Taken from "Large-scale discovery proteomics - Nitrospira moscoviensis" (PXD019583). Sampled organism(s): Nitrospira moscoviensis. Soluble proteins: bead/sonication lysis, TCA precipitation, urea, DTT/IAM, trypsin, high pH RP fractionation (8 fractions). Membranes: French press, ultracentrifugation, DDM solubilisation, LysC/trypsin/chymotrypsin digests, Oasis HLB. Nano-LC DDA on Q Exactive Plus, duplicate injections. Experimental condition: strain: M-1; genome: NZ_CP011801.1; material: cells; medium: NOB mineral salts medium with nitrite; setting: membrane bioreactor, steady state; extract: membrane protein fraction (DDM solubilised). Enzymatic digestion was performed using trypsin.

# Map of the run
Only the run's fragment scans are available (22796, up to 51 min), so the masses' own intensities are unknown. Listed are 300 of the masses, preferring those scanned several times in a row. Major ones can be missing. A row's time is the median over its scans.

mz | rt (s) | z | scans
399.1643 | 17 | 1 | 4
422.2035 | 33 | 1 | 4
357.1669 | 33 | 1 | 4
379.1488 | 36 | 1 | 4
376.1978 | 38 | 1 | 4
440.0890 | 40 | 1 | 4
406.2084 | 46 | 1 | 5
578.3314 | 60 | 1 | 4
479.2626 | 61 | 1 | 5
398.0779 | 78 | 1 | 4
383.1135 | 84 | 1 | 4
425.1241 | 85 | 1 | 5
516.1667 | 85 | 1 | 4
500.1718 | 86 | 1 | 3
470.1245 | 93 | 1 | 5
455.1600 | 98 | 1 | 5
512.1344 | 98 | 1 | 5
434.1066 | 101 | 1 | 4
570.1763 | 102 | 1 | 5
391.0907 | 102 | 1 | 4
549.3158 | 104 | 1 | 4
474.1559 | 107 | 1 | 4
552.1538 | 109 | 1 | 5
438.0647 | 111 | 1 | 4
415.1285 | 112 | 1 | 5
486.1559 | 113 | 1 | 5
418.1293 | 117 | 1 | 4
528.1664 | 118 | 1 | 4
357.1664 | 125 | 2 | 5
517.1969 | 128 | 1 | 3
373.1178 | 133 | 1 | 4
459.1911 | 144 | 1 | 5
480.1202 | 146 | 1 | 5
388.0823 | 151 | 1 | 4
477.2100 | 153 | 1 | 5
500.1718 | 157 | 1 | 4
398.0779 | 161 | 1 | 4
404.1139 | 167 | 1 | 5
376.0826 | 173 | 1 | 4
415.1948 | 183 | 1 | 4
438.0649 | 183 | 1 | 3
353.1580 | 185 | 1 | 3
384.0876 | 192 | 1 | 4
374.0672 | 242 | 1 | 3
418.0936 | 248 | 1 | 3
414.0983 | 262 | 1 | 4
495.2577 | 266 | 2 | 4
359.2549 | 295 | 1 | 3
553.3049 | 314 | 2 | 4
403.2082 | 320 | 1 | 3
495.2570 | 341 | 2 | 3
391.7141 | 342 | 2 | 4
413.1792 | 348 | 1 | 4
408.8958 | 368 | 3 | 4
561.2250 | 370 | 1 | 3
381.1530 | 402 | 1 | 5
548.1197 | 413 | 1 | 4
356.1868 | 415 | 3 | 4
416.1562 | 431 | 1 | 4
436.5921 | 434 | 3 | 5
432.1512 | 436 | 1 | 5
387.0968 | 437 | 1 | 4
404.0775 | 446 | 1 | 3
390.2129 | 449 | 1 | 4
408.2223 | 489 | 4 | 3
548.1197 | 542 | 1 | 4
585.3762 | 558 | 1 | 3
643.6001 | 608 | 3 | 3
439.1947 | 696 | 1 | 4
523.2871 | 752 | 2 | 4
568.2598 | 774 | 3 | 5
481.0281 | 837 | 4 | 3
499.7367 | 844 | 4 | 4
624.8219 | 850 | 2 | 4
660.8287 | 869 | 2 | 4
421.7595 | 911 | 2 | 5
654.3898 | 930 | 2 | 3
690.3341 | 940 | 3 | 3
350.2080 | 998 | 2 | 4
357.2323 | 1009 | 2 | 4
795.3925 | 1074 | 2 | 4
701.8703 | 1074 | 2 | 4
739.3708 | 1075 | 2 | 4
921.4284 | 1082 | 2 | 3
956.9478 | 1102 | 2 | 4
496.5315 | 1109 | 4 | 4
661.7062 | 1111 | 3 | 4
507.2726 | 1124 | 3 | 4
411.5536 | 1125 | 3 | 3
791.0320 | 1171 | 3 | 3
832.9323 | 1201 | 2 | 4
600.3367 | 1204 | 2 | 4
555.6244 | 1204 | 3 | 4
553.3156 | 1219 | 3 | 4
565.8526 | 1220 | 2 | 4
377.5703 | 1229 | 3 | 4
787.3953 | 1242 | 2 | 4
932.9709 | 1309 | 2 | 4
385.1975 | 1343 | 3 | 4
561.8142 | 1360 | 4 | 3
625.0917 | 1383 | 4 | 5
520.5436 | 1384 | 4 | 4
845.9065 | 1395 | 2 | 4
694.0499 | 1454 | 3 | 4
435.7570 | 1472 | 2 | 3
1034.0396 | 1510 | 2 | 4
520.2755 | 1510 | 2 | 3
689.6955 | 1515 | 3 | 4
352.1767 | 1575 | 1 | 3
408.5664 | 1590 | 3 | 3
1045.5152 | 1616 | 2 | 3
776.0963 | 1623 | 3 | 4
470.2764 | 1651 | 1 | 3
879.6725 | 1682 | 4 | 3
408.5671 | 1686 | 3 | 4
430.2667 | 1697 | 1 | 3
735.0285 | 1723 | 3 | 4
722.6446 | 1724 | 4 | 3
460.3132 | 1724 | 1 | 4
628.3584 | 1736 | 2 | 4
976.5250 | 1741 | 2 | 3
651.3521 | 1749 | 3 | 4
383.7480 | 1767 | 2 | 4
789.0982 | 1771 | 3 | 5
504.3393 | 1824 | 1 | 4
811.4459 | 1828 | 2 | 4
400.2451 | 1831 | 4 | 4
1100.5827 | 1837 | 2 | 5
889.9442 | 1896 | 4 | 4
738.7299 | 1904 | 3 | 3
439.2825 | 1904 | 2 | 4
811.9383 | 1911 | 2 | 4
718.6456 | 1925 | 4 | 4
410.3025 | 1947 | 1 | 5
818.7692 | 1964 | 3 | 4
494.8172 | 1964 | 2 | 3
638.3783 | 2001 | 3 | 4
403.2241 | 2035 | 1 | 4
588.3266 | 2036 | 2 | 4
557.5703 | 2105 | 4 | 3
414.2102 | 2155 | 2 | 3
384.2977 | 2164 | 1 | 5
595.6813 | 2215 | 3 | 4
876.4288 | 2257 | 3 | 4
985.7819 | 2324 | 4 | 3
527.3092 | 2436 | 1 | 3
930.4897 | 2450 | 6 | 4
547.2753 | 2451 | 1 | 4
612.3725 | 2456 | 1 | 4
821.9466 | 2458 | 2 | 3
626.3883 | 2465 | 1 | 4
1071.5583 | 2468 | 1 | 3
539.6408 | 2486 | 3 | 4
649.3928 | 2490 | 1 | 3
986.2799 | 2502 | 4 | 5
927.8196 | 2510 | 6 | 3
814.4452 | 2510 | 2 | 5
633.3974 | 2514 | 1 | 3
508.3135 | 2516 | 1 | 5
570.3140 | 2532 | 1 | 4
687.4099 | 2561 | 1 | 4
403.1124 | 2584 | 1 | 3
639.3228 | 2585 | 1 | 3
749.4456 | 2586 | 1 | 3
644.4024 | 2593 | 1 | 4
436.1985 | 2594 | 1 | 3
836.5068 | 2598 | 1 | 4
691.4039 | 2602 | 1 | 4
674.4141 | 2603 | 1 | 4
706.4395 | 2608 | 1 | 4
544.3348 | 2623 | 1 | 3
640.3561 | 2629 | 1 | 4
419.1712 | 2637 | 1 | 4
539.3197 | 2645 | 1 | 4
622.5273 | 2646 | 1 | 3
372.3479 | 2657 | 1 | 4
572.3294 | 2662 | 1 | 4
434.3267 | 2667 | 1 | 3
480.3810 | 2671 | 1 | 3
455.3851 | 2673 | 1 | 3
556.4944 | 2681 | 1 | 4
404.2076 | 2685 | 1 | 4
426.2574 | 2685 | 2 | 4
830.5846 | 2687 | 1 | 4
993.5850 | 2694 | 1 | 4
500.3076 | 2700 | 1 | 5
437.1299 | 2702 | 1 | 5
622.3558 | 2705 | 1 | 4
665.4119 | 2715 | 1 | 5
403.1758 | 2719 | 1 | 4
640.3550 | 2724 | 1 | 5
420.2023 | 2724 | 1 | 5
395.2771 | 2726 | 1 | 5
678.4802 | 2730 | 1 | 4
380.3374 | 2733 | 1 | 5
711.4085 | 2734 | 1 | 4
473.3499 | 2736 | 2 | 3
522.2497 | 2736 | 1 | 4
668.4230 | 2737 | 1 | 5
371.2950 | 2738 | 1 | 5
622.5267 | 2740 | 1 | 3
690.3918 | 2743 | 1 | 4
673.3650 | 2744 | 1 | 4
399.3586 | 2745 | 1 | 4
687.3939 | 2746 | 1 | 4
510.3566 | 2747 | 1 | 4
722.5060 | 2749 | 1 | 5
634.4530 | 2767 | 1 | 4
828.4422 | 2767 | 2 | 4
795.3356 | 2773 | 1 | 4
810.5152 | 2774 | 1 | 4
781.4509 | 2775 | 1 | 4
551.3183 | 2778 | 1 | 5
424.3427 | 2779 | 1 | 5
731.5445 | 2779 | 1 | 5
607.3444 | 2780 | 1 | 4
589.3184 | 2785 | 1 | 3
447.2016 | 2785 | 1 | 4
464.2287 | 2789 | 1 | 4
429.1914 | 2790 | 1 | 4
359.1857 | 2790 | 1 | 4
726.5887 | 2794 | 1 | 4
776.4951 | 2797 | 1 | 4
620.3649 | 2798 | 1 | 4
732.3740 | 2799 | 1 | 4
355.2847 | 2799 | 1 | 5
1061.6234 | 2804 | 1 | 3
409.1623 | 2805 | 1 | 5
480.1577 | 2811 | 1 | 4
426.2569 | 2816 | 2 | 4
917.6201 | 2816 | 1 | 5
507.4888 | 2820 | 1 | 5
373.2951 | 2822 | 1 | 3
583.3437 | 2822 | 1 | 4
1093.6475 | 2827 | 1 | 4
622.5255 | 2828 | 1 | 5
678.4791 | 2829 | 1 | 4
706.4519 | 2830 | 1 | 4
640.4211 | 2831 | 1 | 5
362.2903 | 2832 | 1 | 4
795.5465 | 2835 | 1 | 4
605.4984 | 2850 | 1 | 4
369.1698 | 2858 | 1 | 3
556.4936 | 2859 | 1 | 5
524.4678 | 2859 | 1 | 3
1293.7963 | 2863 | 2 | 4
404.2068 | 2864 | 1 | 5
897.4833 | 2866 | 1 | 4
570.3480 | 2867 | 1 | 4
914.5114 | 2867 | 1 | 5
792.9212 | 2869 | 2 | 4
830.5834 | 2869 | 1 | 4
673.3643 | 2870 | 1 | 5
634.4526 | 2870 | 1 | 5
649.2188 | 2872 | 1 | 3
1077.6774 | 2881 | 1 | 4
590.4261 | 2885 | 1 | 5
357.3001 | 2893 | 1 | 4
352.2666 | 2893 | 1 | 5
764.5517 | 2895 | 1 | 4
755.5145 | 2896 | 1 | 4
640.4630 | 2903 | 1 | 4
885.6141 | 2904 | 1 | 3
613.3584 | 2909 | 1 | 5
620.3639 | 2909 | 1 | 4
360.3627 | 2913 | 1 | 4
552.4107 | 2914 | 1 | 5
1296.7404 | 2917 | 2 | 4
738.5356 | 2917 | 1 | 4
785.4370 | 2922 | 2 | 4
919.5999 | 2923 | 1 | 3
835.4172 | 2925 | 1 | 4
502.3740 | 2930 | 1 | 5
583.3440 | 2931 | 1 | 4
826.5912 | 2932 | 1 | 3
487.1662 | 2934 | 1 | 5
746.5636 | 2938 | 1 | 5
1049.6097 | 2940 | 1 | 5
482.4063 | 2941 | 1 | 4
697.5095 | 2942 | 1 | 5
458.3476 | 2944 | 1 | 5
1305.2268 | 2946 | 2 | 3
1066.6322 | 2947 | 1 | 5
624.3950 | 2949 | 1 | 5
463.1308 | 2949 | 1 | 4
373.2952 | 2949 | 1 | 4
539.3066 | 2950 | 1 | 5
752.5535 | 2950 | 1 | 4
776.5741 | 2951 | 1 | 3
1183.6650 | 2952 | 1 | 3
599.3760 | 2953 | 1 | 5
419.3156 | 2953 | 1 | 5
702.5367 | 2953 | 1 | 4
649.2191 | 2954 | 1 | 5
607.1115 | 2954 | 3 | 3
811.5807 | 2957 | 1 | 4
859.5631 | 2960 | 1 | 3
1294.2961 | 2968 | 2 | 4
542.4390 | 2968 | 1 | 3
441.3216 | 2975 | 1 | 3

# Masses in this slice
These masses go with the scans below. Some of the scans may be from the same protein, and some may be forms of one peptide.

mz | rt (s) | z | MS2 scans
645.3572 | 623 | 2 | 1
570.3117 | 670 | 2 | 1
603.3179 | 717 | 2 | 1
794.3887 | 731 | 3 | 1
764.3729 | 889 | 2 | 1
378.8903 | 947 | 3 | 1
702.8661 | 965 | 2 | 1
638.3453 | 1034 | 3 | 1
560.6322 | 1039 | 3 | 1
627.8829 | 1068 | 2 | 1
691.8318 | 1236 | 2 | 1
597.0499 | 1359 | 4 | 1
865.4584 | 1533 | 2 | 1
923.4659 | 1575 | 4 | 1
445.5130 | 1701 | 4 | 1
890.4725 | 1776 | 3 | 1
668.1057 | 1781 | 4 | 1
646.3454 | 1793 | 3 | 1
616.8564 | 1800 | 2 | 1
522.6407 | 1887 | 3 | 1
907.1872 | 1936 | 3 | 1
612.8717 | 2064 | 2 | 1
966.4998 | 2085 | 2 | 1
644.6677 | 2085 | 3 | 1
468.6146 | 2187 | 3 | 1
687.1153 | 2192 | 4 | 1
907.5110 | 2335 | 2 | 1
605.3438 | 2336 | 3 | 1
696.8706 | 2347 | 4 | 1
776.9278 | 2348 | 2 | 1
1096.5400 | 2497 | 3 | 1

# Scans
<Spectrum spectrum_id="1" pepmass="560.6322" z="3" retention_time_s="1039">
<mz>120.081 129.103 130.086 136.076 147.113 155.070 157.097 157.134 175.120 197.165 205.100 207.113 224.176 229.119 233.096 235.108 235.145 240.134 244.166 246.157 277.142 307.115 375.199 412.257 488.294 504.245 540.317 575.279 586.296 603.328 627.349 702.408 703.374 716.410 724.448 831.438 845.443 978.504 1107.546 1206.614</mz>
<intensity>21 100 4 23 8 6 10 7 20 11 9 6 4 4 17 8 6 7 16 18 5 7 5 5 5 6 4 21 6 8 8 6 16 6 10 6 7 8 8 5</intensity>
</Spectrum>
Matches:
1. KITMVEFQKAEEAR | 99%
Source protein: Band 7 domain-containing protein (NITMOv2_1147, A0A0K2G9F0)
Fragment annotation: y5 = 575.279 | immonium F = 120.081 | y1 = 175.120 | y2 = 246.157 | y6 = 703.374 | y9 = 1107.546 | y8 = 978.504 | y7 = 831.438 | y4 = 504.245 | y3 = 375.199 | y10 = 1206.614 | b2-H2O = 224.176

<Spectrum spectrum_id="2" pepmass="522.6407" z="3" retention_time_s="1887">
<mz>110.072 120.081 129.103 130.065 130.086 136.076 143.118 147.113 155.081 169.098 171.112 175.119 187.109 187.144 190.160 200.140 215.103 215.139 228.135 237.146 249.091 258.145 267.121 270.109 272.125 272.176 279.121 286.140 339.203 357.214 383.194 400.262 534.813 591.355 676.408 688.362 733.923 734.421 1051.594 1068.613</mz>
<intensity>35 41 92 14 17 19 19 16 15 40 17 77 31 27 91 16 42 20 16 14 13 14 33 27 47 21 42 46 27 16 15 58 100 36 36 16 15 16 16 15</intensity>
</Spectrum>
Matches:
1. VDGLLPGDLLELRR | 99%
Source protein: OmpA-like domain-containing protein (NITMOv2_0169, A0A0K2G6X2)
Fragment annotation: y9++ = 534.813 | y1 = 175.119 | y6++ = 400.262 | b3 = 272.125 | internal DGL = 286.140 | b2 = 215.103 | y12++ = 676.408 | y10++ = 591.355 | a2 = 187.109 | internal PGD = 270.109 | y9-NH3 = 1051.594 | y13++ M+1 = 734.421 | y9 = 1068.613 | y13++ = 733.923 | internal LPGD = 383.194

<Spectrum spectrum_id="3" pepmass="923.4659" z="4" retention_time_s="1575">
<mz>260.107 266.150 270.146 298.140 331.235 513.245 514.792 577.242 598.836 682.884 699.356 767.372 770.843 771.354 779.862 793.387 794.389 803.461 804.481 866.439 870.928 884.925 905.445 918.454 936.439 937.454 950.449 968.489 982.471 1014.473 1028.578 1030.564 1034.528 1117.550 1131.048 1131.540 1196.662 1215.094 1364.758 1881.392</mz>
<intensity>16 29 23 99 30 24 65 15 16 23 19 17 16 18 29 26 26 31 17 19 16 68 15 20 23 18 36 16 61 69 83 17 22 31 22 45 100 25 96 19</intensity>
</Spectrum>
Matches:
1. TM(ox)RGDRFQFTGASSPLMQPAEPAPAPQSSQAVLAK at M+2 | 90%
Source protein: OmpA-like domain-containing protein (NITMOv2_0169, A0A0K2G6X2)
Fragment annotation: y12 = 1196.662 | internal PAE = 298.140 | y14 = 1364.758 | y10 = 1028.578 | b18++ = 1014.473 | b16++ = 884.925 | y10++ = 514.792 | b17++ = 950.449 | y8 = 803.461 | y3 = 331.235 | b14++ = 779.862 | internal PAP = 266.150 | b5-CH4SO = 513.245 | y14++ = 682.884 | parent-H2O++++ = 918.454 | b14-NH3++ = 771.354 | y12++ = 598.836 | internal MQ = 260.107 | b5 = 577.242

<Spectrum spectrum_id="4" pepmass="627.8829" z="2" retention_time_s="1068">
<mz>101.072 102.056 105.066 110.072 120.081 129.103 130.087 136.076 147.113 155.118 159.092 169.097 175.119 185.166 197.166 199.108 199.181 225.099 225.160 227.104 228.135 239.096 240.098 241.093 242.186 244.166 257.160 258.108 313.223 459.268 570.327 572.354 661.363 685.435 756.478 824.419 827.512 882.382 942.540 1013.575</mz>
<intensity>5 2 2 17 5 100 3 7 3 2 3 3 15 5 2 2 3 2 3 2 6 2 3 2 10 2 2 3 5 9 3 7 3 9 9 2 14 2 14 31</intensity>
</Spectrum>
Matches:
1. LKADAALIGQVR | 99%
Source protein: Lipoprotein (NITMOv2_0841, A0A0K2G8H7)
Fragment annotation: y10 = 1013.575 | y1 = 175.119 | y8 = 827.512 | y9 = 942.540 | b2 = 242.186 | y7 = 756.478 | y6 = 685.435 | y4 = 459.268 | y5 = 572.354 | b3 = 313.223 | immonium Q = 101.072 | internal ADA = 258.108 | b6 = 570.327 | b2-NH3 = 225.160 | y2-NH3 = 257.160

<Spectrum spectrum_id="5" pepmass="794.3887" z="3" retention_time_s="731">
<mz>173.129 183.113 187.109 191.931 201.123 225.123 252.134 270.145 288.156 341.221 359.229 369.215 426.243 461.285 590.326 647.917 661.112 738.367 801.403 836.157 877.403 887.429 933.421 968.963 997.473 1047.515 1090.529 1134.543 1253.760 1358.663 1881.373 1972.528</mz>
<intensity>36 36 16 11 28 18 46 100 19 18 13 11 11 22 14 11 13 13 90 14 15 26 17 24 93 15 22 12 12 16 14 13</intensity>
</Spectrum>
Matches:
1. LSSVGYGDSRPAAANTNEEGRTK at M+1 | 90%
Source protein: OmpA-like domain-containing protein (NITMOv2_0169, A0A0K2G6X2)
Fragment annotation: b3-H2O = 270.145 | y19++ = 997.473 | y15++ = 801.403 | a2 = 173.129 | b2-H2O = 183.113 | b2 = 201.123 | y17++ = 887.429 | y18++ = 968.963 | y21++ = 1090.529 | y4 = 461.285 | b3 = 288.156 | y13 = 1358.663 | internal SV = 187.109 | y5 = 590.326 | b4-H2O = 369.215

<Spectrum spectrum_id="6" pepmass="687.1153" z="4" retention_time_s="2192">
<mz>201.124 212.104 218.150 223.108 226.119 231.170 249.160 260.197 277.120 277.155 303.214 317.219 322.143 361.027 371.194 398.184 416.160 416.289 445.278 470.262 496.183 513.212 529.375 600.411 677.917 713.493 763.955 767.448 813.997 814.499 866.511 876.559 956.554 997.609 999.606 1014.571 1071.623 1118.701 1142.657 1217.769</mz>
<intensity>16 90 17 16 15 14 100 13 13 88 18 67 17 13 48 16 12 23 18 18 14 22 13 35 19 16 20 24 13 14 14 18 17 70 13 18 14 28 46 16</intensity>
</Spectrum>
Matches:
1. SAYPNWDASQVTAHVNKYIALVGLK | 99%
Source protein: ABC transporter, ATP-binding protein NrtD (NITMOv2_1273, A0A0K2G9Q5)
Fragment annotation: y3 = 317.219 | y6 = 600.411 | y10 = 1118.701 | y4 = 416.289 | internal PNWD = 513.212 | y14++ = 763.955 | y12++ = 677.917 | y8 = 876.559 | b3 = 322.143 | y18++ = 956.554 | internal PNW = 398.184 | y11 = 1217.769 | y7 = 713.493 | y2 = 260.197 | y5 = 529.375 | internal NWD = 416.160

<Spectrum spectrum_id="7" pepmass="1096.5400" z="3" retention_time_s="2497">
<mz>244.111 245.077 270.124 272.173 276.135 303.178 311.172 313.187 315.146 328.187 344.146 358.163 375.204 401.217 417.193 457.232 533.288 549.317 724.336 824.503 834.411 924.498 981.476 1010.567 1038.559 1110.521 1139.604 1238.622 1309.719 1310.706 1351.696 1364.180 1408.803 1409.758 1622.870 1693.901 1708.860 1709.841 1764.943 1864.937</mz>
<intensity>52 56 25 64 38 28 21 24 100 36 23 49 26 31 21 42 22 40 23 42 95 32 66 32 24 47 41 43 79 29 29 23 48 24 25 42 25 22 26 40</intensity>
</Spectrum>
Matches:
1. WGAFVAADELAQYGVDELLKEFPFGTEGAR at M+1 | 45%
2. WGAFVAADELAQ(deam)YGVDELLKEFPFGTEGAR | 35%
3. something unlisted | 20%
Deamidation and a 13C precursor both add about 1 Da.
Source protein: Lipoprotein (NITMOv2_0841, A0A0K2G8H7), if the peptide is right
Fragment annotation, taking the likeliest candidate: b3 = 315.146 | y8 = 834.411 | y9 = 981.476 | b2 = 244.111 | internal DEL = 358.163 | y10 = 1110.521 | y11 = 1238.622 | internal VDEL = 457.232 | y17 = 1864.937 | internal GAF = 276.135 | y12 = 1351.696 | y3 = 303.178 | internal GAFV = 375.204 | y15 = 1708.860 | internal LAQ = 313.187 | internal VDE = 344.146

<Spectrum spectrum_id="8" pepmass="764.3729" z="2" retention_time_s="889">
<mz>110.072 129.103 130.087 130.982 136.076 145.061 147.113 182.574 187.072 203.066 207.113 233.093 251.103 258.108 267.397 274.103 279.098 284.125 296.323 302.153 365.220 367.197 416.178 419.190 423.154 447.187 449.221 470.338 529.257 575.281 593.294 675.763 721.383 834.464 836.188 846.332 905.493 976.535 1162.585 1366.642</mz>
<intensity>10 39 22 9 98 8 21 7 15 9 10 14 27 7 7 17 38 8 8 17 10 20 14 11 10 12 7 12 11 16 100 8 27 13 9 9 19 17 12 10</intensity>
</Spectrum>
Matches:
1. YDSGEAAIKPEGYK | 99%
Source protein: OmpA-like domain-containing protein (NITMOv2_0169, A0A0K2G6X2)
Fragment annotation: y5 = 593.294 | immonium Y = 136.076 | y1-H2O = 129.103 | b2 = 279.098 | y6 = 721.383 | a2 = 251.103 | y1-NH3 = 130.087 | y1 = 147.113 | y3 = 367.197 | y8 = 905.493 | internal SGE = 274.103 | y9 = 976.535 | y5-H2O = 575.281 | internal GE = 187.072 | y7 = 834.464 | internal PEGY = 447.187 | b4 = 423.154 | internal DS = 203.066 | internal PEG = 284.125 | internal SG = 145.061 | internal GEA = 258.108

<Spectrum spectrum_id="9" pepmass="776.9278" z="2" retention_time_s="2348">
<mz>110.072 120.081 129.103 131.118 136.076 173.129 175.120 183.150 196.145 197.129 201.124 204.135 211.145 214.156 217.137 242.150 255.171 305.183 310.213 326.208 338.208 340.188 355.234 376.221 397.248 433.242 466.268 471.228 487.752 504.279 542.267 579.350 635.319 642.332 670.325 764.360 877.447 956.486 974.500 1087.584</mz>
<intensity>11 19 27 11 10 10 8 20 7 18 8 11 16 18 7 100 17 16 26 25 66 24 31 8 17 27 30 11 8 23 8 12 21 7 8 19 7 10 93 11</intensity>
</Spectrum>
Matches:
1. (pyro)-QIIQLPLEMAGATGK | 99%
Source protein: Small ribosomal subunit protein uS9 (rpsI, A0A0K2GB35)
Fragment annotation: internal IQ = 242.150 | y10 = 974.500 | b3 = 338.208 | internal IIQ = 355.234 | b4 = 466.268 | y5 = 433.242 | y1-H2O = 129.103 | a3 = 310.213 | internal PLE = 340.188 | y6 = 504.279 | y7 = 635.319 | internal LP-CO = 183.150 | y8 = 764.360 | a2 = 197.129 | internal IQ-CO = 214.156 | y3 = 305.183 | internal LP = 211.145 | b5 = 579.350 | y2 = 204.135 | y11 = 1087.584 | internal PLEM = 471.228 | y10-H2O = 956.486 | internal PLEMA = 542.267 | y10++ = 487.752 | y4 = 376.221 | y9 = 877.447

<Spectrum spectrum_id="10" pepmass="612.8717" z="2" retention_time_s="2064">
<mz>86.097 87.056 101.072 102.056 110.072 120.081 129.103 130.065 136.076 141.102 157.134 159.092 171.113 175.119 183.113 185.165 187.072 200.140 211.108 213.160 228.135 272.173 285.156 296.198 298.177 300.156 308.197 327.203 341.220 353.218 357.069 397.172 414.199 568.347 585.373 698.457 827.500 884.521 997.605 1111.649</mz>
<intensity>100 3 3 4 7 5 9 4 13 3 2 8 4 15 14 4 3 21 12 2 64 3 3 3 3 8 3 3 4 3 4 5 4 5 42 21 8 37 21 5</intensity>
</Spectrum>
Matches:
1. INLGELPSLLR | 99%
Source protein: OmpA-like domain-containing protein (NITMOv2_0169, A0A0K2G6X2)
Fragment annotation: immonium L/I = 86.097 | b2 = 228.135 | y5 = 585.373 | y8 = 884.521 | y9 = 997.605 | y6 = 698.457 | a2 = 200.140 | y1 = 175.119 | b2-NH3 = 211.108 | internal LGE = 300.156 | y7 = 827.500 | y5-NH3 = 568.347 | y10 = 1111.649 | internal LG = 171.113 | b3 = 341.220 | internal NLGE = 414.199 | immonium E = 102.056 | internal LPS = 298.177 | immonium N = 87.056 | internal NLG = 285.156 | internal GE = 187.072

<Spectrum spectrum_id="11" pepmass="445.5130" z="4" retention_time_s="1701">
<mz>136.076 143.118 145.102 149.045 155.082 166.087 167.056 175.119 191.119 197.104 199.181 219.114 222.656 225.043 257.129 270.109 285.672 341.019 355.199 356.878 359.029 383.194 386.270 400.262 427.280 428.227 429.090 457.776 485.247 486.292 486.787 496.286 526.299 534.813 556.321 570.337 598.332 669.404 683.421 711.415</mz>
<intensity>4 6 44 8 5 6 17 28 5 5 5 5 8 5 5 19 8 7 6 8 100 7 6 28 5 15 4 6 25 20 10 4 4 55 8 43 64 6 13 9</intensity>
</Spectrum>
Relative to scan 2, the neutral mass is about 213.12 Da heavier. Shared peaks include scan 2's y1, y6++ and y9++. Moved by the same mass: scan 2's b2 to 428.227 (b4 here), b3 to 485.247 (b5 here).
Matches:
1. GRVDGLLPGDLLELRR | 99%
Source protein: OmpA-like domain-containing protein (NITMOv2_0169, A0A0K2G6X2)
Fragment annotation: b6 = 598.332 | y9++ = 534.813 | a6 = 570.337 | y6++ = 400.262 | y1 = 175.119 | b5 = 485.247 | y8++ = 486.292 | internal PGD = 270.109 | b4 = 428.227 | a7 = 683.421 | b7 = 711.415 | y3++ = 222.656 | y4-NH3 = 556.321 | y9+++ = 356.878 | internal LPGD = 383.194 | y5-NH3 = 669.404 | y7++ = 457.776 | internal PG = 155.082 | y3-NH3 = 427.280 | b2-NH3 = 197.104 | y9-NH3++ = 526.299

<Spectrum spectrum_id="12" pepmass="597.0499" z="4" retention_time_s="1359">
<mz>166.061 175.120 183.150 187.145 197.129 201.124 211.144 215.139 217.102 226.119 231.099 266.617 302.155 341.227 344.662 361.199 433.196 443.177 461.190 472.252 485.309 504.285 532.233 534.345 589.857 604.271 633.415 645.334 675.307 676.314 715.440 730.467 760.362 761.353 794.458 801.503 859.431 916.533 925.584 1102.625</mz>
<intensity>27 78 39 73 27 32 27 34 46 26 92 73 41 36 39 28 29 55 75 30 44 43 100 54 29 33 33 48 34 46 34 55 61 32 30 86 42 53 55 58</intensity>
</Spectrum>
Matches:
1. (fo)-HASHAVGAGSADGHSVDAPVLVRF | 40%
2. something unlisted | 60%
Source protein: ABC transporter, ATP-binding protein NrtD (NITMOv2_1273, A0A0K2G9Q5), if the peptide is right
Fragment annotation: b5 = 532.233 | b4++ = 231.099 | y7 = 801.503 | b4 = 461.190 | b5++ = 266.617 | y10 = 1102.625 | y6 = 730.467 | b4-H2O = 443.177 | y4 = 534.345 | y8 = 916.533 | b7++ = 344.662 | y5 = 633.415 | a4 = 433.196 | b1 = 166.061 | internal PV = 197.129

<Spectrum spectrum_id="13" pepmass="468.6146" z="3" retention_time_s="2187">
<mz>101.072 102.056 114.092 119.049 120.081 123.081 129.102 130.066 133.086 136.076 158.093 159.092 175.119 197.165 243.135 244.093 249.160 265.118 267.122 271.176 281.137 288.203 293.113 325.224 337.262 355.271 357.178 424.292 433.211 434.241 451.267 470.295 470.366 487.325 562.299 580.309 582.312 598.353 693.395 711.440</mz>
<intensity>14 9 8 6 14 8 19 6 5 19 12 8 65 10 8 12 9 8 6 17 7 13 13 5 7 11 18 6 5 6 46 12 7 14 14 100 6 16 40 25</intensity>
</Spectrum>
Matches:
1. KLLDQLIEYLR | 99%
Source protein: OmpA-like domain-containing protein (NITMOv2_0169, A0A0K2G6X2)
Fragment annotation: y4 = 580.309 | y1 = 175.119 | y3 = 451.267 | y5 = 693.395 | b6 = 711.440 | immonium Y = 136.076 | internal LDQ = 357.178 | y2-NH3 = 271.176 | b5 = 598.353 | y4-H2O = 562.299 | immonium Q = 101.072 | internal EY = 293.113 | y2 = 288.203 | b4 = 470.295 | internal DQ = 244.093 | y1-NH3 = 158.093 | b3 = 355.271 | immonium E = 102.056 | internal IE = 243.135 | internal EY-CO = 265.118 | b3-H2O = 337.262 | y3-NH3 = 434.241

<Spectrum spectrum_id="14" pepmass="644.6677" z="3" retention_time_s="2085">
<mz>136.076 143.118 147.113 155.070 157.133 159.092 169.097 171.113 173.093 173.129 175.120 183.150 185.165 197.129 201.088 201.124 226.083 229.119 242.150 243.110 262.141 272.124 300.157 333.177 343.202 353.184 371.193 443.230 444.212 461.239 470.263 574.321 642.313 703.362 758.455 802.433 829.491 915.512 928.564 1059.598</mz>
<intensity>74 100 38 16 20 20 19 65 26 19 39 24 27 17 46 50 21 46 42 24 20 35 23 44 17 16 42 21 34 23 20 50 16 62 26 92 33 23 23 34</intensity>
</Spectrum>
Matches:
1. AVAEVGDVSGMIVELQADK at M+1 | 99%
Source protein: OmpA-like domain-containing protein (NITMOv2_0169, A0A0K2G6X2)
Fragment annotation: a2 = 143.118 | y7 = 802.433 | b2 = 171.113 | y6 = 703.362 | y5 = 574.321 | internal EV-CO = 201.124 | internal AE = 201.088 | internal EV = 229.119 | y3 = 333.177 | b3 = 242.150 | b4 = 371.193 | y1 = 147.113 | internal VGD = 272.124 | y4-NH3 = 444.212 | internal AE-CO = 173.093 | y8 = 915.512 | y4 = 461.239 | internal VAE = 300.157 | y4-H2O = 443.230 | y2 = 262.141 | b5 = 470.263 | b7 = 642.313 | b4-H2O = 353.184

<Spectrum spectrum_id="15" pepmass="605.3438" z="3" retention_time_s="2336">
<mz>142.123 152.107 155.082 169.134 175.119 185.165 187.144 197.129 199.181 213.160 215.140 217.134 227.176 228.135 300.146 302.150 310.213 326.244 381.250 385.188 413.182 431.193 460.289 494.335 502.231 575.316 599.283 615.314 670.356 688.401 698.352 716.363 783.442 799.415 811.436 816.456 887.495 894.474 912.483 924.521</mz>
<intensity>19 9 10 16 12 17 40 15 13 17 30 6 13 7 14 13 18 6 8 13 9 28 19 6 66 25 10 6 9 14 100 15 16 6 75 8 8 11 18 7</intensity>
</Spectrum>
Matches:
1. VLLLDEPFAQIDALTR | 99%
Source protein: ABC transporter, ATP-binding protein NrtD (NITMOv2_1273, A0A0K2G9Q5)
Fragment annotation: y5 = 575.316 | y4 = 460.289 | a2 = 185.165 | b2 = 213.160 | y6 = 688.401 | y1 = 175.119 | y7 = 816.456 | y8 = 887.495 | b3 = 326.244

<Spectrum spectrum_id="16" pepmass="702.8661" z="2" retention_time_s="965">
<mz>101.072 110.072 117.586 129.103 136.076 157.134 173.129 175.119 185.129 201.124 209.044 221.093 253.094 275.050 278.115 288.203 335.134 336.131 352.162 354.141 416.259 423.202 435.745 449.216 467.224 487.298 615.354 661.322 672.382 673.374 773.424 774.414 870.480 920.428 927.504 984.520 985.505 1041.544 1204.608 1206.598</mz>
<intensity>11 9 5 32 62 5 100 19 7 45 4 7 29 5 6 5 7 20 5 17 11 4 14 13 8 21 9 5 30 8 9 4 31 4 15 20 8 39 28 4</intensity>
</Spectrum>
Matches:
1. TVYGGGPTGQAGALR | 99%
Source protein: Small ribosomal subunit protein uS9 (rpsI, A0A0K2GB35)
Fragment annotation: a2 = 173.129 | immonium Y = 136.076 | b2 = 201.124 | y12 = 1041.544 | y9 = 870.480 | y7 = 672.382 | y13 = 1204.608 | y5 = 487.298 | y11 = 984.520 | y1 = 175.119 | y10 = 927.504 | y9++ = 435.745 | y4 = 416.259 | immonium Q = 101.072 | y8 = 773.424 | y6 = 615.354 | internal AL = 185.129 | internal YG = 221.093 | internal YGGG = 335.134 | internal YGG = 278.115 | y2 = 288.203 | internal AL-CO = 157.134

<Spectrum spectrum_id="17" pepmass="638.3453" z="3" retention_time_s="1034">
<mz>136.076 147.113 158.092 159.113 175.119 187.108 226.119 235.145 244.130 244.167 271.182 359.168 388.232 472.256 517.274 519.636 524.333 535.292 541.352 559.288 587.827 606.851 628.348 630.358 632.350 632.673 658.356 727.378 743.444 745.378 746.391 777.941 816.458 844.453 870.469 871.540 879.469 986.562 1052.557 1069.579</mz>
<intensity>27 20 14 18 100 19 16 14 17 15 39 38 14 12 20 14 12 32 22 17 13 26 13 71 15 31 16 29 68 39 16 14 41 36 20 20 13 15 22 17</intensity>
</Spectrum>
Matches:
1. RSDISVSVPSNTEPLRR | 99%
Source protein: Lipoprotein (NITMOv2_0841, A0A0K2G8H7)
Fragment annotation: y1 = 175.119 | a8 = 816.458 | b7 = 745.378 | y4++ = 271.182 | b3 = 359.168 | b8 = 844.453 | y9++ = 535.292 | parent-NH3+++ = 632.673 | b7-H2O = 727.378 | y9-NH3 = 1052.557 | y4 = 541.352 | b5 = 559.288 | y9 = 1069.579 | b6 = 658.356 | parent-H2O+++ = 632.350 | y14++ = 777.941 | y1-NH3 = 158.092 | y11++ = 628.348 | y4-NH3 = 524.333 | b4 = 472.256
Likely co-fragmented peptide: VSTDKILENVR (2+, m/z 637.36): b2 = 187.108 | y3 = 388.232 | y4 = 517.274 | y5 = 630.358 | y6 = 743.444 | y7 = 871.540 | y8 = 986.562

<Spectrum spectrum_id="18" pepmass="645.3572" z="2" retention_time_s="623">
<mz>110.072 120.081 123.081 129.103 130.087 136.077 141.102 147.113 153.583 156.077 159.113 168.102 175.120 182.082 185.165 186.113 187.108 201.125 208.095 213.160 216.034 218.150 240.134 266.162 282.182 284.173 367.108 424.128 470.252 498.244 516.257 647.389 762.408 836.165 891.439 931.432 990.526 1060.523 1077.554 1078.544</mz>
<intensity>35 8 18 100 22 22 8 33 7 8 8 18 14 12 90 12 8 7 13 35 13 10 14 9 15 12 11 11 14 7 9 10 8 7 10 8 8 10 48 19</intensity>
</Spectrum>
Matches:
1. VLSVEDRTATAK | 99%
Source protein: OmpA-like domain-containing protein (NITMOv2_0169, A0A0K2G6X2)
Fragment annotation: y1-H2O = 129.103 | a2 = 185.165 | y10 = 1077.554 | b2 = 213.160 | y1 = 147.113 | y1-NH3 = 130.087 | b3-H2O = 282.182 | y8 = 891.439 | y2 = 218.150 | y10-NH3 = 1060.523 | y6 = 647.389 | y7 = 762.408 | y9 = 990.526 | internal SV-CO = 159.113 | internal SV = 187.108 | y2-NH3 = 201.125

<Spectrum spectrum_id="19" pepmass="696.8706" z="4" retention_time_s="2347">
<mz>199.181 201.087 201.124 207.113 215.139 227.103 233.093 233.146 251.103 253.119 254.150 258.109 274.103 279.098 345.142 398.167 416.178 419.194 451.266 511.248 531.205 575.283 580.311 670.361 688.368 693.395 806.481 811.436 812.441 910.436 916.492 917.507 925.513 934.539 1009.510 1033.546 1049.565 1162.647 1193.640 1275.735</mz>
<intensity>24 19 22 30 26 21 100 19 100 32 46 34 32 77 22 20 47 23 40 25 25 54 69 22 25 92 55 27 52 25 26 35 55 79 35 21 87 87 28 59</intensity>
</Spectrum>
Relative to scan 13, this peptide measures about 1380.63 Da heavier. Recurring here: scan 13's y3, y4 and y5.
Matches:
1. YDSGEAAIKPEGYKLLDQLIEYLR | 90%
Source protein: OmpA-like domain-containing protein (NITMOv2_0169, A0A0K2G6X2)
Fragment annotation: a2 = 251.103 | y5 = 693.395 | y8 = 1049.565 | y9 = 1162.647 | y7 = 934.539 | b2 = 279.098 | y4 = 580.311 | y10 = 1275.735 | y6 = 806.481 | y15++ = 925.513 | internal PEGYK = 575.283 | y3 = 451.266 | y7-NH3 = 917.507 | internal GEA = 258.109 | internal SGE = 274.103 | internal PEGYKL = 688.368 | internal SGEA = 345.142 | internal PE = 227.103 | internal EA = 201.087

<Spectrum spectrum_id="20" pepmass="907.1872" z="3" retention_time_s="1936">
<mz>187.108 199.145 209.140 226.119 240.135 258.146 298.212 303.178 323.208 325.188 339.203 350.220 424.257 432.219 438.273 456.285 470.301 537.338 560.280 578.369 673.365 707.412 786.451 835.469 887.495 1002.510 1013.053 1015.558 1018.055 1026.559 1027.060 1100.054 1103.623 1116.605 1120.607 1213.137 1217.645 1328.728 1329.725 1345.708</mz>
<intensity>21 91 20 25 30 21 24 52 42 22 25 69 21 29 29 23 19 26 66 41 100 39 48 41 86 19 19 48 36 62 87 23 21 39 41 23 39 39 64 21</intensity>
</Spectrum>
Matches:
1. VVVGSILPPKGVVEQTTQTIIQEQR | 99%
Source protein: Band 7 domain-containing protein (NITMOv2_1147, A0A0K2G9F0)
Fragment annotation: y5 = 673.365 | b2 = 199.145 | y18++ M+1 = 1027.060 | y7 = 887.495 | y4 = 560.280 | y18++ = 1026.559 | y2 = 303.178 | y6 = 786.451 | y8 = 1015.558 | internal PPK = 323.208 | internal PPKGVV = 578.369 | y10 = 1217.645 | y9 = 1116.605 | y18-NH3++ = 1018.055 | internal GSI-H2O = 240.135 | y3 = 432.219 | b6-H2O = 537.338 | b3 = 298.212 | internal QTII = 456.285 | y11 = 1345.708 | b5-H2O = 424.257 | internal GSI = 258.146

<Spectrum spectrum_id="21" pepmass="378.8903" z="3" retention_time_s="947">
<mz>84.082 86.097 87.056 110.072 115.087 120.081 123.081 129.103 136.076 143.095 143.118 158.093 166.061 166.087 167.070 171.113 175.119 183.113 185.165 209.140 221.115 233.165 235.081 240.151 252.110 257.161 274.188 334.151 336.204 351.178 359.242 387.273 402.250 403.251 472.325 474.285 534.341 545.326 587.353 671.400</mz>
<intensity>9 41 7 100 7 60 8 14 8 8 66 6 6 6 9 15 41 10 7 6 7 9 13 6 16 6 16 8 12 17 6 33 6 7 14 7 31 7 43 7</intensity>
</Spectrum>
Matches:
1. NHVIHFLVR | 99%
Source protein: ABC transporter, ATP-binding protein NrtD (NITMOv2_1273, A0A0K2G9Q5)
Fragment annotation: immonium H = 110.072 | immonium F = 120.081 | y1 = 175.119 | immonium L/I = 86.097 | y3 = 387.273 | y4 = 534.341 | b3 = 351.178 | y2 = 274.188 | b2 = 252.110 | b2-NH3 = 235.081 | y5++ = 336.204 | b3-NH3 = 334.151 | a1 = 87.056 | y5 = 671.400 | y2-NH3 = 257.161 | y1-NH3 = 158.093

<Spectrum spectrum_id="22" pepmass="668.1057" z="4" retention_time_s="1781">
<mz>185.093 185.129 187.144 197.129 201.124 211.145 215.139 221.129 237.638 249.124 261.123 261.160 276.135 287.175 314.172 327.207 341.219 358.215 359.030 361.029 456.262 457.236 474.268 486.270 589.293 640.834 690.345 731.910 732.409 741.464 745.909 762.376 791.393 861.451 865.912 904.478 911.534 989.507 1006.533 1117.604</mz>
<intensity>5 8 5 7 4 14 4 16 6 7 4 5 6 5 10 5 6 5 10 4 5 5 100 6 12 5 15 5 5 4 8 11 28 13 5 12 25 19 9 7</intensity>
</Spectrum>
Matches:
1. TFVREEVQKYPLFQLTTDPTTR | 99%
Source protein: Band 7 domain-containing protein (NITMOv2_1147, A0A0K2G9F0)
Fragment annotation: y4 = 474.268 | y7 = 791.393 | b8 = 989.507 | a2 = 221.129 | y6 = 690.345 | internal PL = 211.145 | b7 = 861.451 | y5 = 589.293 | y8 = 904.478 | b6 = 762.376 | b12++ = 745.909 | internal LT-H2O = 197.129 | b9 = 1117.604 | b2 = 249.124 | internal FQ = 276.135 | y4++ = 237.638 | internal PLFQ = 486.270 | y4-NH3 = 457.236 | y4-H2O = 456.262 | b10++ = 640.834 | internal LT-CO = 187.144 | internal PLF = 358.215 | internal LF = 261.160 | internal YP = 261.123 | internal LT = 215.139

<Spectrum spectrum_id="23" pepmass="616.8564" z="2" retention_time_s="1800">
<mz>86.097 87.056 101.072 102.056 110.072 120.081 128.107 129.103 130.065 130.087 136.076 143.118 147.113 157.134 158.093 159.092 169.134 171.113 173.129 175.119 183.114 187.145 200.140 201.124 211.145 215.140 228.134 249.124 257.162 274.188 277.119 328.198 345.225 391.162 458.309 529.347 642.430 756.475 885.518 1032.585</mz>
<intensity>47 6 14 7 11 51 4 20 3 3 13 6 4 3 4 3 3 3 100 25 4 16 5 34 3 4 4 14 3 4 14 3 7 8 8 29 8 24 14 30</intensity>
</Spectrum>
Matches:
1. TVFENIALAVR | 99%
Source protein: ABC transporter, ATP-binding protein NrtD (NITMOv2_1273, A0A0K2G9Q5)
Fragment annotation: a2 = 173.129 | immonium F = 120.081 | immonium L/I = 86.097 | b2 = 201.124 | y9 = 1032.585 | y5 = 529.347 | y1 = 175.119 | y7 = 756.475 | y8 = 885.518 | internal FE-CO = 249.124 | internal FE = 277.119 | y6 = 642.430 | internal FEN = 391.162 | y4 = 458.309 | y3 = 345.225 | immonium E = 102.056 | internal AV-CO = 143.118 | immonium N = 87.056 | internal NI-CO = 200.140 | internal NI = 228.134 | y2 = 274.188 | b2-H2O = 183.114 | y1-NH3 = 158.093 | y2-NH3 = 257.162 | internal AV = 171.113 | y3-NH3 = 328.198

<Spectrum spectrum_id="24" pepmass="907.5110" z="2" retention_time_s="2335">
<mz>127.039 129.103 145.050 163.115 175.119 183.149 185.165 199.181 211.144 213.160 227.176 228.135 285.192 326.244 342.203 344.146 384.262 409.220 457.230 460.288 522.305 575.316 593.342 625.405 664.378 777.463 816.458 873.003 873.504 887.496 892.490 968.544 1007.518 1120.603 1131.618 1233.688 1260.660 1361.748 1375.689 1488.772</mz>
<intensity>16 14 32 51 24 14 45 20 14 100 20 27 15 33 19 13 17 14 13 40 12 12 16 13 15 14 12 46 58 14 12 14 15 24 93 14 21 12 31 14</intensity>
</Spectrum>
The same neutral mass as scan 15, at another charge and at about the same time. Recurring here: scan 15's b2, b3, y1, y4, y5, y7 and y8.
Matches:
1. VLLLDEPFAQIDALTR | 99%
Source protein: ABC transporter, ATP-binding protein NrtD (NITMOv2_1273, A0A0K2G9Q5)
Fragment annotation: b2 = 213.160 | y10 = 1131.618 | a2 = 185.165 | y4 = 460.288 | b3 = 326.244 | y12 = 1375.689 | y1 = 175.119 | y11 = 1260.660 | internal LL = 227.176 | internal LL-CO = 199.181 | internal LLD = 342.203 | y13 = 1488.772 | y8 = 887.496 | y5 = 575.316 | y7 = 816.458

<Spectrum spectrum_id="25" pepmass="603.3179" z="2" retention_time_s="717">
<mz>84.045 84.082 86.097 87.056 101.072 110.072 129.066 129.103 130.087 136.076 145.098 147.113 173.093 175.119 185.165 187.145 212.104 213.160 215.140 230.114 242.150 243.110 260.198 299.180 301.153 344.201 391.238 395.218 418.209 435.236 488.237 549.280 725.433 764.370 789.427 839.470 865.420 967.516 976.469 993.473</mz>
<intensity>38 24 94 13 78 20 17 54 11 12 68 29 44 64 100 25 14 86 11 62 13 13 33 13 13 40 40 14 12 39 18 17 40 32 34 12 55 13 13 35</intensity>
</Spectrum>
Matches:
1. VLQEREFER | 90%
Source protein: Acetoacetate metabolism regulatory protein AtoC (atoC, A0A0K2GCK2)
Fragment annotation: a2 = 185.165 | immonium L/I = 86.097 | b2 = 213.160 | immonium Q = 101.072 | y1 = 175.119 | y6 = 865.420 | immonium E-H2O = 84.045 | y7 = 993.473 | y7-H2O++ = 488.237

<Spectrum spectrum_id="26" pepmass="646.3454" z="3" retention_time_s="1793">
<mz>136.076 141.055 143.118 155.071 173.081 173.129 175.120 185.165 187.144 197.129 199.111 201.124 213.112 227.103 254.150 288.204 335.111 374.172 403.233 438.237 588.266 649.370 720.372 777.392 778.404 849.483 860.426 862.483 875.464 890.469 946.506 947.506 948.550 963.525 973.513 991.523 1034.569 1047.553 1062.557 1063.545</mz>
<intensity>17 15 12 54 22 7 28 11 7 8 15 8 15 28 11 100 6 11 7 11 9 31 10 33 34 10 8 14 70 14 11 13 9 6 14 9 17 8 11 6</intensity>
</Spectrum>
Matches:
1. AYRESLGLTAPEFVDLR | 99%
Source protein: Band 7 domain-containing protein (NITMOv2_1147, A0A0K2G9F0)
Fragment annotation: y2 = 288.204 | y7 = 875.464 | y6 = 778.404 | b7 = 777.392 | y5 = 649.370 | y1 = 175.120 | internal PE = 227.103 | immonium Y = 136.076 | a10 = 1034.569 | a8 = 862.483 | b9-H2O = 973.513 | b8 = 890.469 | y8 M+1 = 947.506 | internal PEF = 374.172 | y7++ = 438.237 | y8 = 946.506 | b10 = 1062.557 | b6 = 720.372 | b9 = 991.523 | internal PEFVD = 588.266 | internal SL = 201.124 | y9 = 1047.553 | y3 = 403.233 | internal SL-CO = 173.129 | a9 = 963.525

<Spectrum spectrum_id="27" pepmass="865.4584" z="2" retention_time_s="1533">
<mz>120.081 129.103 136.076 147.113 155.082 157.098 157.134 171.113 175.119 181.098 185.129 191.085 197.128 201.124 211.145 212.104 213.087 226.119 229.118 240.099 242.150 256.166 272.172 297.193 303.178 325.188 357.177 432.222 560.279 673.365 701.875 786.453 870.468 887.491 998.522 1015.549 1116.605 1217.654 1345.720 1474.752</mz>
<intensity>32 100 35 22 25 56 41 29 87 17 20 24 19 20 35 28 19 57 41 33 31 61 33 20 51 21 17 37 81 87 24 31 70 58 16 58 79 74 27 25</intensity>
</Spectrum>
Compared with scan 20, this peptide measures about 989.64 Da lighter. Recurring here: scan 20's y4, y5, y6, y7, y8, y9, y10 and y11.
Matches:
1. GVVEQTTQTIIQEQR | 99%
Source protein: Band 7 domain-containing protein (NITMOv2_1147, A0A0K2G9F0)
Fragment annotation: a2 = 129.103 | y1 = 175.119 | y5 = 673.365 | y4 = 560.279 | y9 = 1116.605 | y10 = 1217.654 | y7-NH3 = 870.468 | b3 = 256.166 | y7 = 887.491 | y8 = 1015.549 | b2 = 157.098 | y2 = 303.178 | internal VE = 229.118 | y3 = 432.222 | internal IQ = 242.150 | y6 = 786.453 | y11 = 1345.720 | y12 = 1474.752 | internal VE-CO = 201.124 | internal VEQ = 357.177 | y8-NH3 = 998.522

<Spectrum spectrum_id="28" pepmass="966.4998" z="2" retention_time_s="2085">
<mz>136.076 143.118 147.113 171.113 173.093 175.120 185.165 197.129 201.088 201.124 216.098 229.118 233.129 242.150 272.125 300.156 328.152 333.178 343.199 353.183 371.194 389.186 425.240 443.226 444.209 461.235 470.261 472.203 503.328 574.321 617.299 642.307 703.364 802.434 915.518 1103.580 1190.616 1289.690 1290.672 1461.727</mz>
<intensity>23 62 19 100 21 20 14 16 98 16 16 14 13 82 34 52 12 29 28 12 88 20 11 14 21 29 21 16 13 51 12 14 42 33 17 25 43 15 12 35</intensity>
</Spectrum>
Matches:
1. AVAEVGDVSGMIVELQADK at M+1 | 99%
Source protein: OmpA-like domain-containing protein (NITMOv2_0169, A0A0K2G6X2)
Fragment annotation: b2 = 171.113 | internal AE = 201.088 | b4 = 371.194 | b3 = 242.150 | a2 = 143.118 | internal VAE = 300.156 | y5 = 574.321 | y11 = 1190.616 | y6 = 703.364 | y14 = 1461.727 | internal VGD = 272.125 | y7 = 802.434 | y4 = 461.235 | y3 = 333.178 | a4 = 343.199 | y10 = 1103.580 | y4-NH3 = 444.209 | b5 = 470.261 | internal AE-CO = 173.093 | internal SGMI = 389.186 | y1 = 147.113 | y8 = 915.518 | internal EV-CO = 201.124 | y12 = 1289.690 | b7 = 642.307 | internal EV = 229.118 | y4-H2O = 443.226 | b4-H2O = 353.183

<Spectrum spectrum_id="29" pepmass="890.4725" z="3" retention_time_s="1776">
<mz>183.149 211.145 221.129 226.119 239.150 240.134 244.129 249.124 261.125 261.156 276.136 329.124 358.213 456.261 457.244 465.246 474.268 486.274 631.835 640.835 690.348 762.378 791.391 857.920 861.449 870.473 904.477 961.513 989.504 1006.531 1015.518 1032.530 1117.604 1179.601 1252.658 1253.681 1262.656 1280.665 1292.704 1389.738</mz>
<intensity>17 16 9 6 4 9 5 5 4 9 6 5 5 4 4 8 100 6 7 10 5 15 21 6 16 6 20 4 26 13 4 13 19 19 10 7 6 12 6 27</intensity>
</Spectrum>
Same neutral mass as scan 22, in a different charge state and at about the same time. The peaks in common include scan 22's b7, b8, b9, b10++, y4, y6, y7 and y8.
Matches:
1. TFVREEVQKYPLFQLTTDPTTR | 99%
Source protein: Band 7 domain-containing protein (NITMOv2_1147, A0A0K2G9F0)
Fragment annotation: y4 = 474.268 | y12 = 1389.738 | b8 = 989.504 | y7 = 791.391 | y8 = 904.477 | b9 = 1117.604 | y10 = 1179.601 | internal PL-CO = 183.149 | internal PL = 211.145 | b7 = 861.449 | b6 = 762.378 | y9 = 1032.530 | b10 = 1280.665 | b10++ = 640.835 | a2 = 221.129 | b10-H2O++ = 631.835 | internal FQ = 276.136 | internal PLFQ = 486.274 | b10-H2O = 1262.656 | y6 = 690.348 | internal PLF = 358.213 | b2 = 249.124 | y4-NH3 = 457.244 | y9-NH3 = 1015.518 | internal YP = 261.125 | a8 = 961.513 | y4-H2O = 456.261

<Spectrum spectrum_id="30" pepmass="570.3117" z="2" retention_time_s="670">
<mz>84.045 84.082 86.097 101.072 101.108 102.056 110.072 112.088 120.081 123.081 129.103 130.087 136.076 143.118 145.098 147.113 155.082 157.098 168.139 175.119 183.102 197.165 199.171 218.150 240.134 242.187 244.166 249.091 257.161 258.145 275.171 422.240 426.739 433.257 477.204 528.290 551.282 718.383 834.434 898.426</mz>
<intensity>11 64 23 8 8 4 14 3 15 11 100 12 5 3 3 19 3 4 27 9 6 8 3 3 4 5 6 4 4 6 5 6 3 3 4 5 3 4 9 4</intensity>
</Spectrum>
Matches:
1. KITM(ox)VEFQK | 99%
Source protein: Band 7 domain-containing protein (NITMOv2_1147, A0A0K2G9F0)
Fragment annotation: y1-H2O = 129.103 | immonium K-NH3 = 84.082 | immonium L/I = 86.097 | y1 = 147.113 | immonium F = 120.081 | y1-NH3 = 130.087 | immonium E-H2O = 84.045 | y7-CH4SO = 834.434 | immonium Q = 101.072 | a1 = 101.108 | y3 = 422.240 | y2-NH3 = 258.145 | b2 = 242.187 | y2 = 275.171 | y7 = 898.426 | immonium E = 102.056 | internal TM(ox)VE = 477.204 | b6 = 718.383 | y2-H2O = 257.161 | y4 = 551.282

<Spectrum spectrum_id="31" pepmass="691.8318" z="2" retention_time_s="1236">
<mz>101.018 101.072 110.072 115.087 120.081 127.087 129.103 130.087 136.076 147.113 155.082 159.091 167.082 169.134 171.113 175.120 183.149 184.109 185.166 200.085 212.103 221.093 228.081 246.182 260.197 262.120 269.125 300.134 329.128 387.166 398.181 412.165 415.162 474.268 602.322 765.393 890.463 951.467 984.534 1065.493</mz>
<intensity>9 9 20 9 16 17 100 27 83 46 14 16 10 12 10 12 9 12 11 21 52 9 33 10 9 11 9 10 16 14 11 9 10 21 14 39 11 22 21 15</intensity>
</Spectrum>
Matches:
1. YGPNWYQNNVK | 99%
Source protein: Band 7 domain-containing protein (NITMOv2_1147, A0A0K2G9F0)
Fragment annotation: y1-H2O = 129.103 | immonium Y = 136.076 | y1 = 147.113 | y6 = 765.393 | y1-NH3 = 130.087 | y7 = 951.467 | y4 = 474.268 | immonium W = 159.091 | y5 = 602.322 | internal PNW = 398.181 | y2 = 246.182 | b3-H2O = 300.134 | b4-NH3 = 415.162 | internal GPN = 269.125 | b2 = 221.093 | immonium Q = 101.072

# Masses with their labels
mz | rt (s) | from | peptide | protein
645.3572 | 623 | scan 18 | VLSVEDRTATAK | OmpA-like domain-containing protein (A0A0K2G6X2)
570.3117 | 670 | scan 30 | KITM(ox)VEFQK | Band 7 domain-containing protein (A0A0K2G9F0)
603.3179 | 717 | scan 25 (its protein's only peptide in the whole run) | VLQEREFER | atoC (rests on one peptide)
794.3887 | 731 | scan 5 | LSSVGYGDSRPAAANTNEEGRTK at M+1 | OmpA-like domain-containing protein (A0A0K2G6X2)
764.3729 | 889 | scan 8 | YDSGEAAIKPEGYK | OmpA-like domain-containing protein (A0A0K2G6X2)
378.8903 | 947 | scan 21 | NHVIHFLVR | ABC transporter, ATP-binding protein NrtD (A0A0K2G9Q5)
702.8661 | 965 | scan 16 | TVYGGGPTGQAGALR | rpsI
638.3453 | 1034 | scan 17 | RSDISVSVPSNTEPLRR | Lipoprotein (A0A0K2G8H7)
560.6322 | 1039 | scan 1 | KITMVEFQKAEEAR | Band 7 domain-containing protein (A0A0K2G9F0)
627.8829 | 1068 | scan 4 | LKADAALIGQVR | Lipoprotein (A0A0K2G8H7)
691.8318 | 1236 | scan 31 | YGPNWYQNNVK | Band 7 domain-containing protein (A0A0K2G9F0)
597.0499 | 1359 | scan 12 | (fo)-HASHAVGAGSADGHSVDAPVLVRF (only a guess) | ABC transporter, ATP-binding protein NrtD (A0A0K2G9Q5), if the peptide is right
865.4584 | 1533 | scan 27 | GVVEQTTQTIIQEQR | Band 7 domain-containing protein (A0A0K2G9F0)
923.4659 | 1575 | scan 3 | TM(ox)RGDRFQFTGASSPLMQPAEPAPAPQSSQAVLAK at M+2 | OmpA-like domain-containing protein (A0A0K2G6X2)
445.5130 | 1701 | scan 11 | GRVDGLLPGDLLELRR | OmpA-like domain-containing protein (A0A0K2G6X2)
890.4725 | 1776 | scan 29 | TFVREEVQKYPLFQLTTDPTTR | Band 7 domain-containing protein (A0A0K2G9F0)
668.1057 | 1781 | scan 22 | TFVREEVQKYPLFQLTTDPTTR | Band 7 domain-containing protein (A0A0K2G9F0)
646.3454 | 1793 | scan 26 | AYRESLGLTAPEFVDLR | Band 7 domain-containing protein (A0A0K2G9F0)
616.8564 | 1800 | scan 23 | TVFENIALAVR | ABC transporter, ATP-binding protein NrtD (A0A0K2G9Q5)
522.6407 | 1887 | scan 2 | VDGLLPGDLLELRR | OmpA-like domain-containing protein (A0A0K2G6X2)
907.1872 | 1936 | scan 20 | VVVGSILPPKGVVEQTTQTIIQEQR | Band 7 domain-containing protein (A0A0K2G9F0)
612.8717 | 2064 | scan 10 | INLGELPSLLR | OmpA-like domain-containing protein (A0A0K2G6X2)
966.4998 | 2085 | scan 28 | AVAEVGDVSGMIVELQADK at M+1 | OmpA-like domain-containing protein (A0A0K2G6X2)
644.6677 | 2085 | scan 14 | AVAEVGDVSGMIVELQADK at M+1 | OmpA-like domain-containing protein (A0A0K2G6X2)
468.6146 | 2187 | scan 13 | KLLDQLIEYLR | OmpA-like domain-containing protein (A0A0K2G6X2)
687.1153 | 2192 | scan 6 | SAYPNWDASQVTAHVNKYIALVGLK | ABC transporter, ATP-binding protein NrtD (A0A0K2G9Q5)
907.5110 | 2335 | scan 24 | VLLLDEPFAQIDALTR | ABC transporter, ATP-binding protein NrtD (A0A0K2G9Q5)
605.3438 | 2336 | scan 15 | VLLLDEPFAQIDALTR | ABC transporter, ATP-binding protein NrtD (A0A0K2G9Q5)
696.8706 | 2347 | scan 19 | YDSGEAAIKPEGYKLLDQLIEYLR | OmpA-like domain-containing protein (A0A0K2G6X2)
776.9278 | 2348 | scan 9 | (pyro)-QIIQLPLEMAGATGK | rpsI
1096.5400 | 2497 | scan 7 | WGAFVAADELAQYGVDELLKEFPFGTEGAR at M+1 (only a guess) | Lipoprotein (A0A0K2G8H7), if the peptide is right

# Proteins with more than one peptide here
- Scans 1, 20, 22, 26, 27, 29, 30 and 31: 7 peptides of Band 7 domain-containing protein (NITMOv2_1147, A0A0K2G9F0). These scans cover residues 111-121, 126-147, 175-213 and 226-242 of its 278 residues.
- Scans 2, 3, 5, 8, 10, 11, 13, 14, 18, 19 and 28: 10 peptides of OmpA-like domain-containing protein (NITMOv2_0169, A0A0K2G6X2). These scans cover residues 161-179, 195-210, 225-236, 244-278, 304-338 and 394-416 of its 519 residues.
- Scans 4 and 17: 2 peptides of Lipoprotein (NITMOv2_0841, A0A0K2G8H7). These scans cover residues 76-92 and 149-160 of its 244 residues. Scan 7 may belong here too.
- Scans 6, 15, 21, 23 and 24: 4 peptides of ABC transporter, ATP-binding protein NrtD (NITMOv2_1273, A0A0K2G9Q5). These scans cover residues 94-129, 159-174 and 248-256 of its 280 residues. Scan 12 may belong here too.
- Scans 9 and 16: 2 peptides of Small ribosomal subunit protein uS9 (rpsI, A0A0K2GB35). These scans cover residues 46-60 and 66-80 of its 130 residues.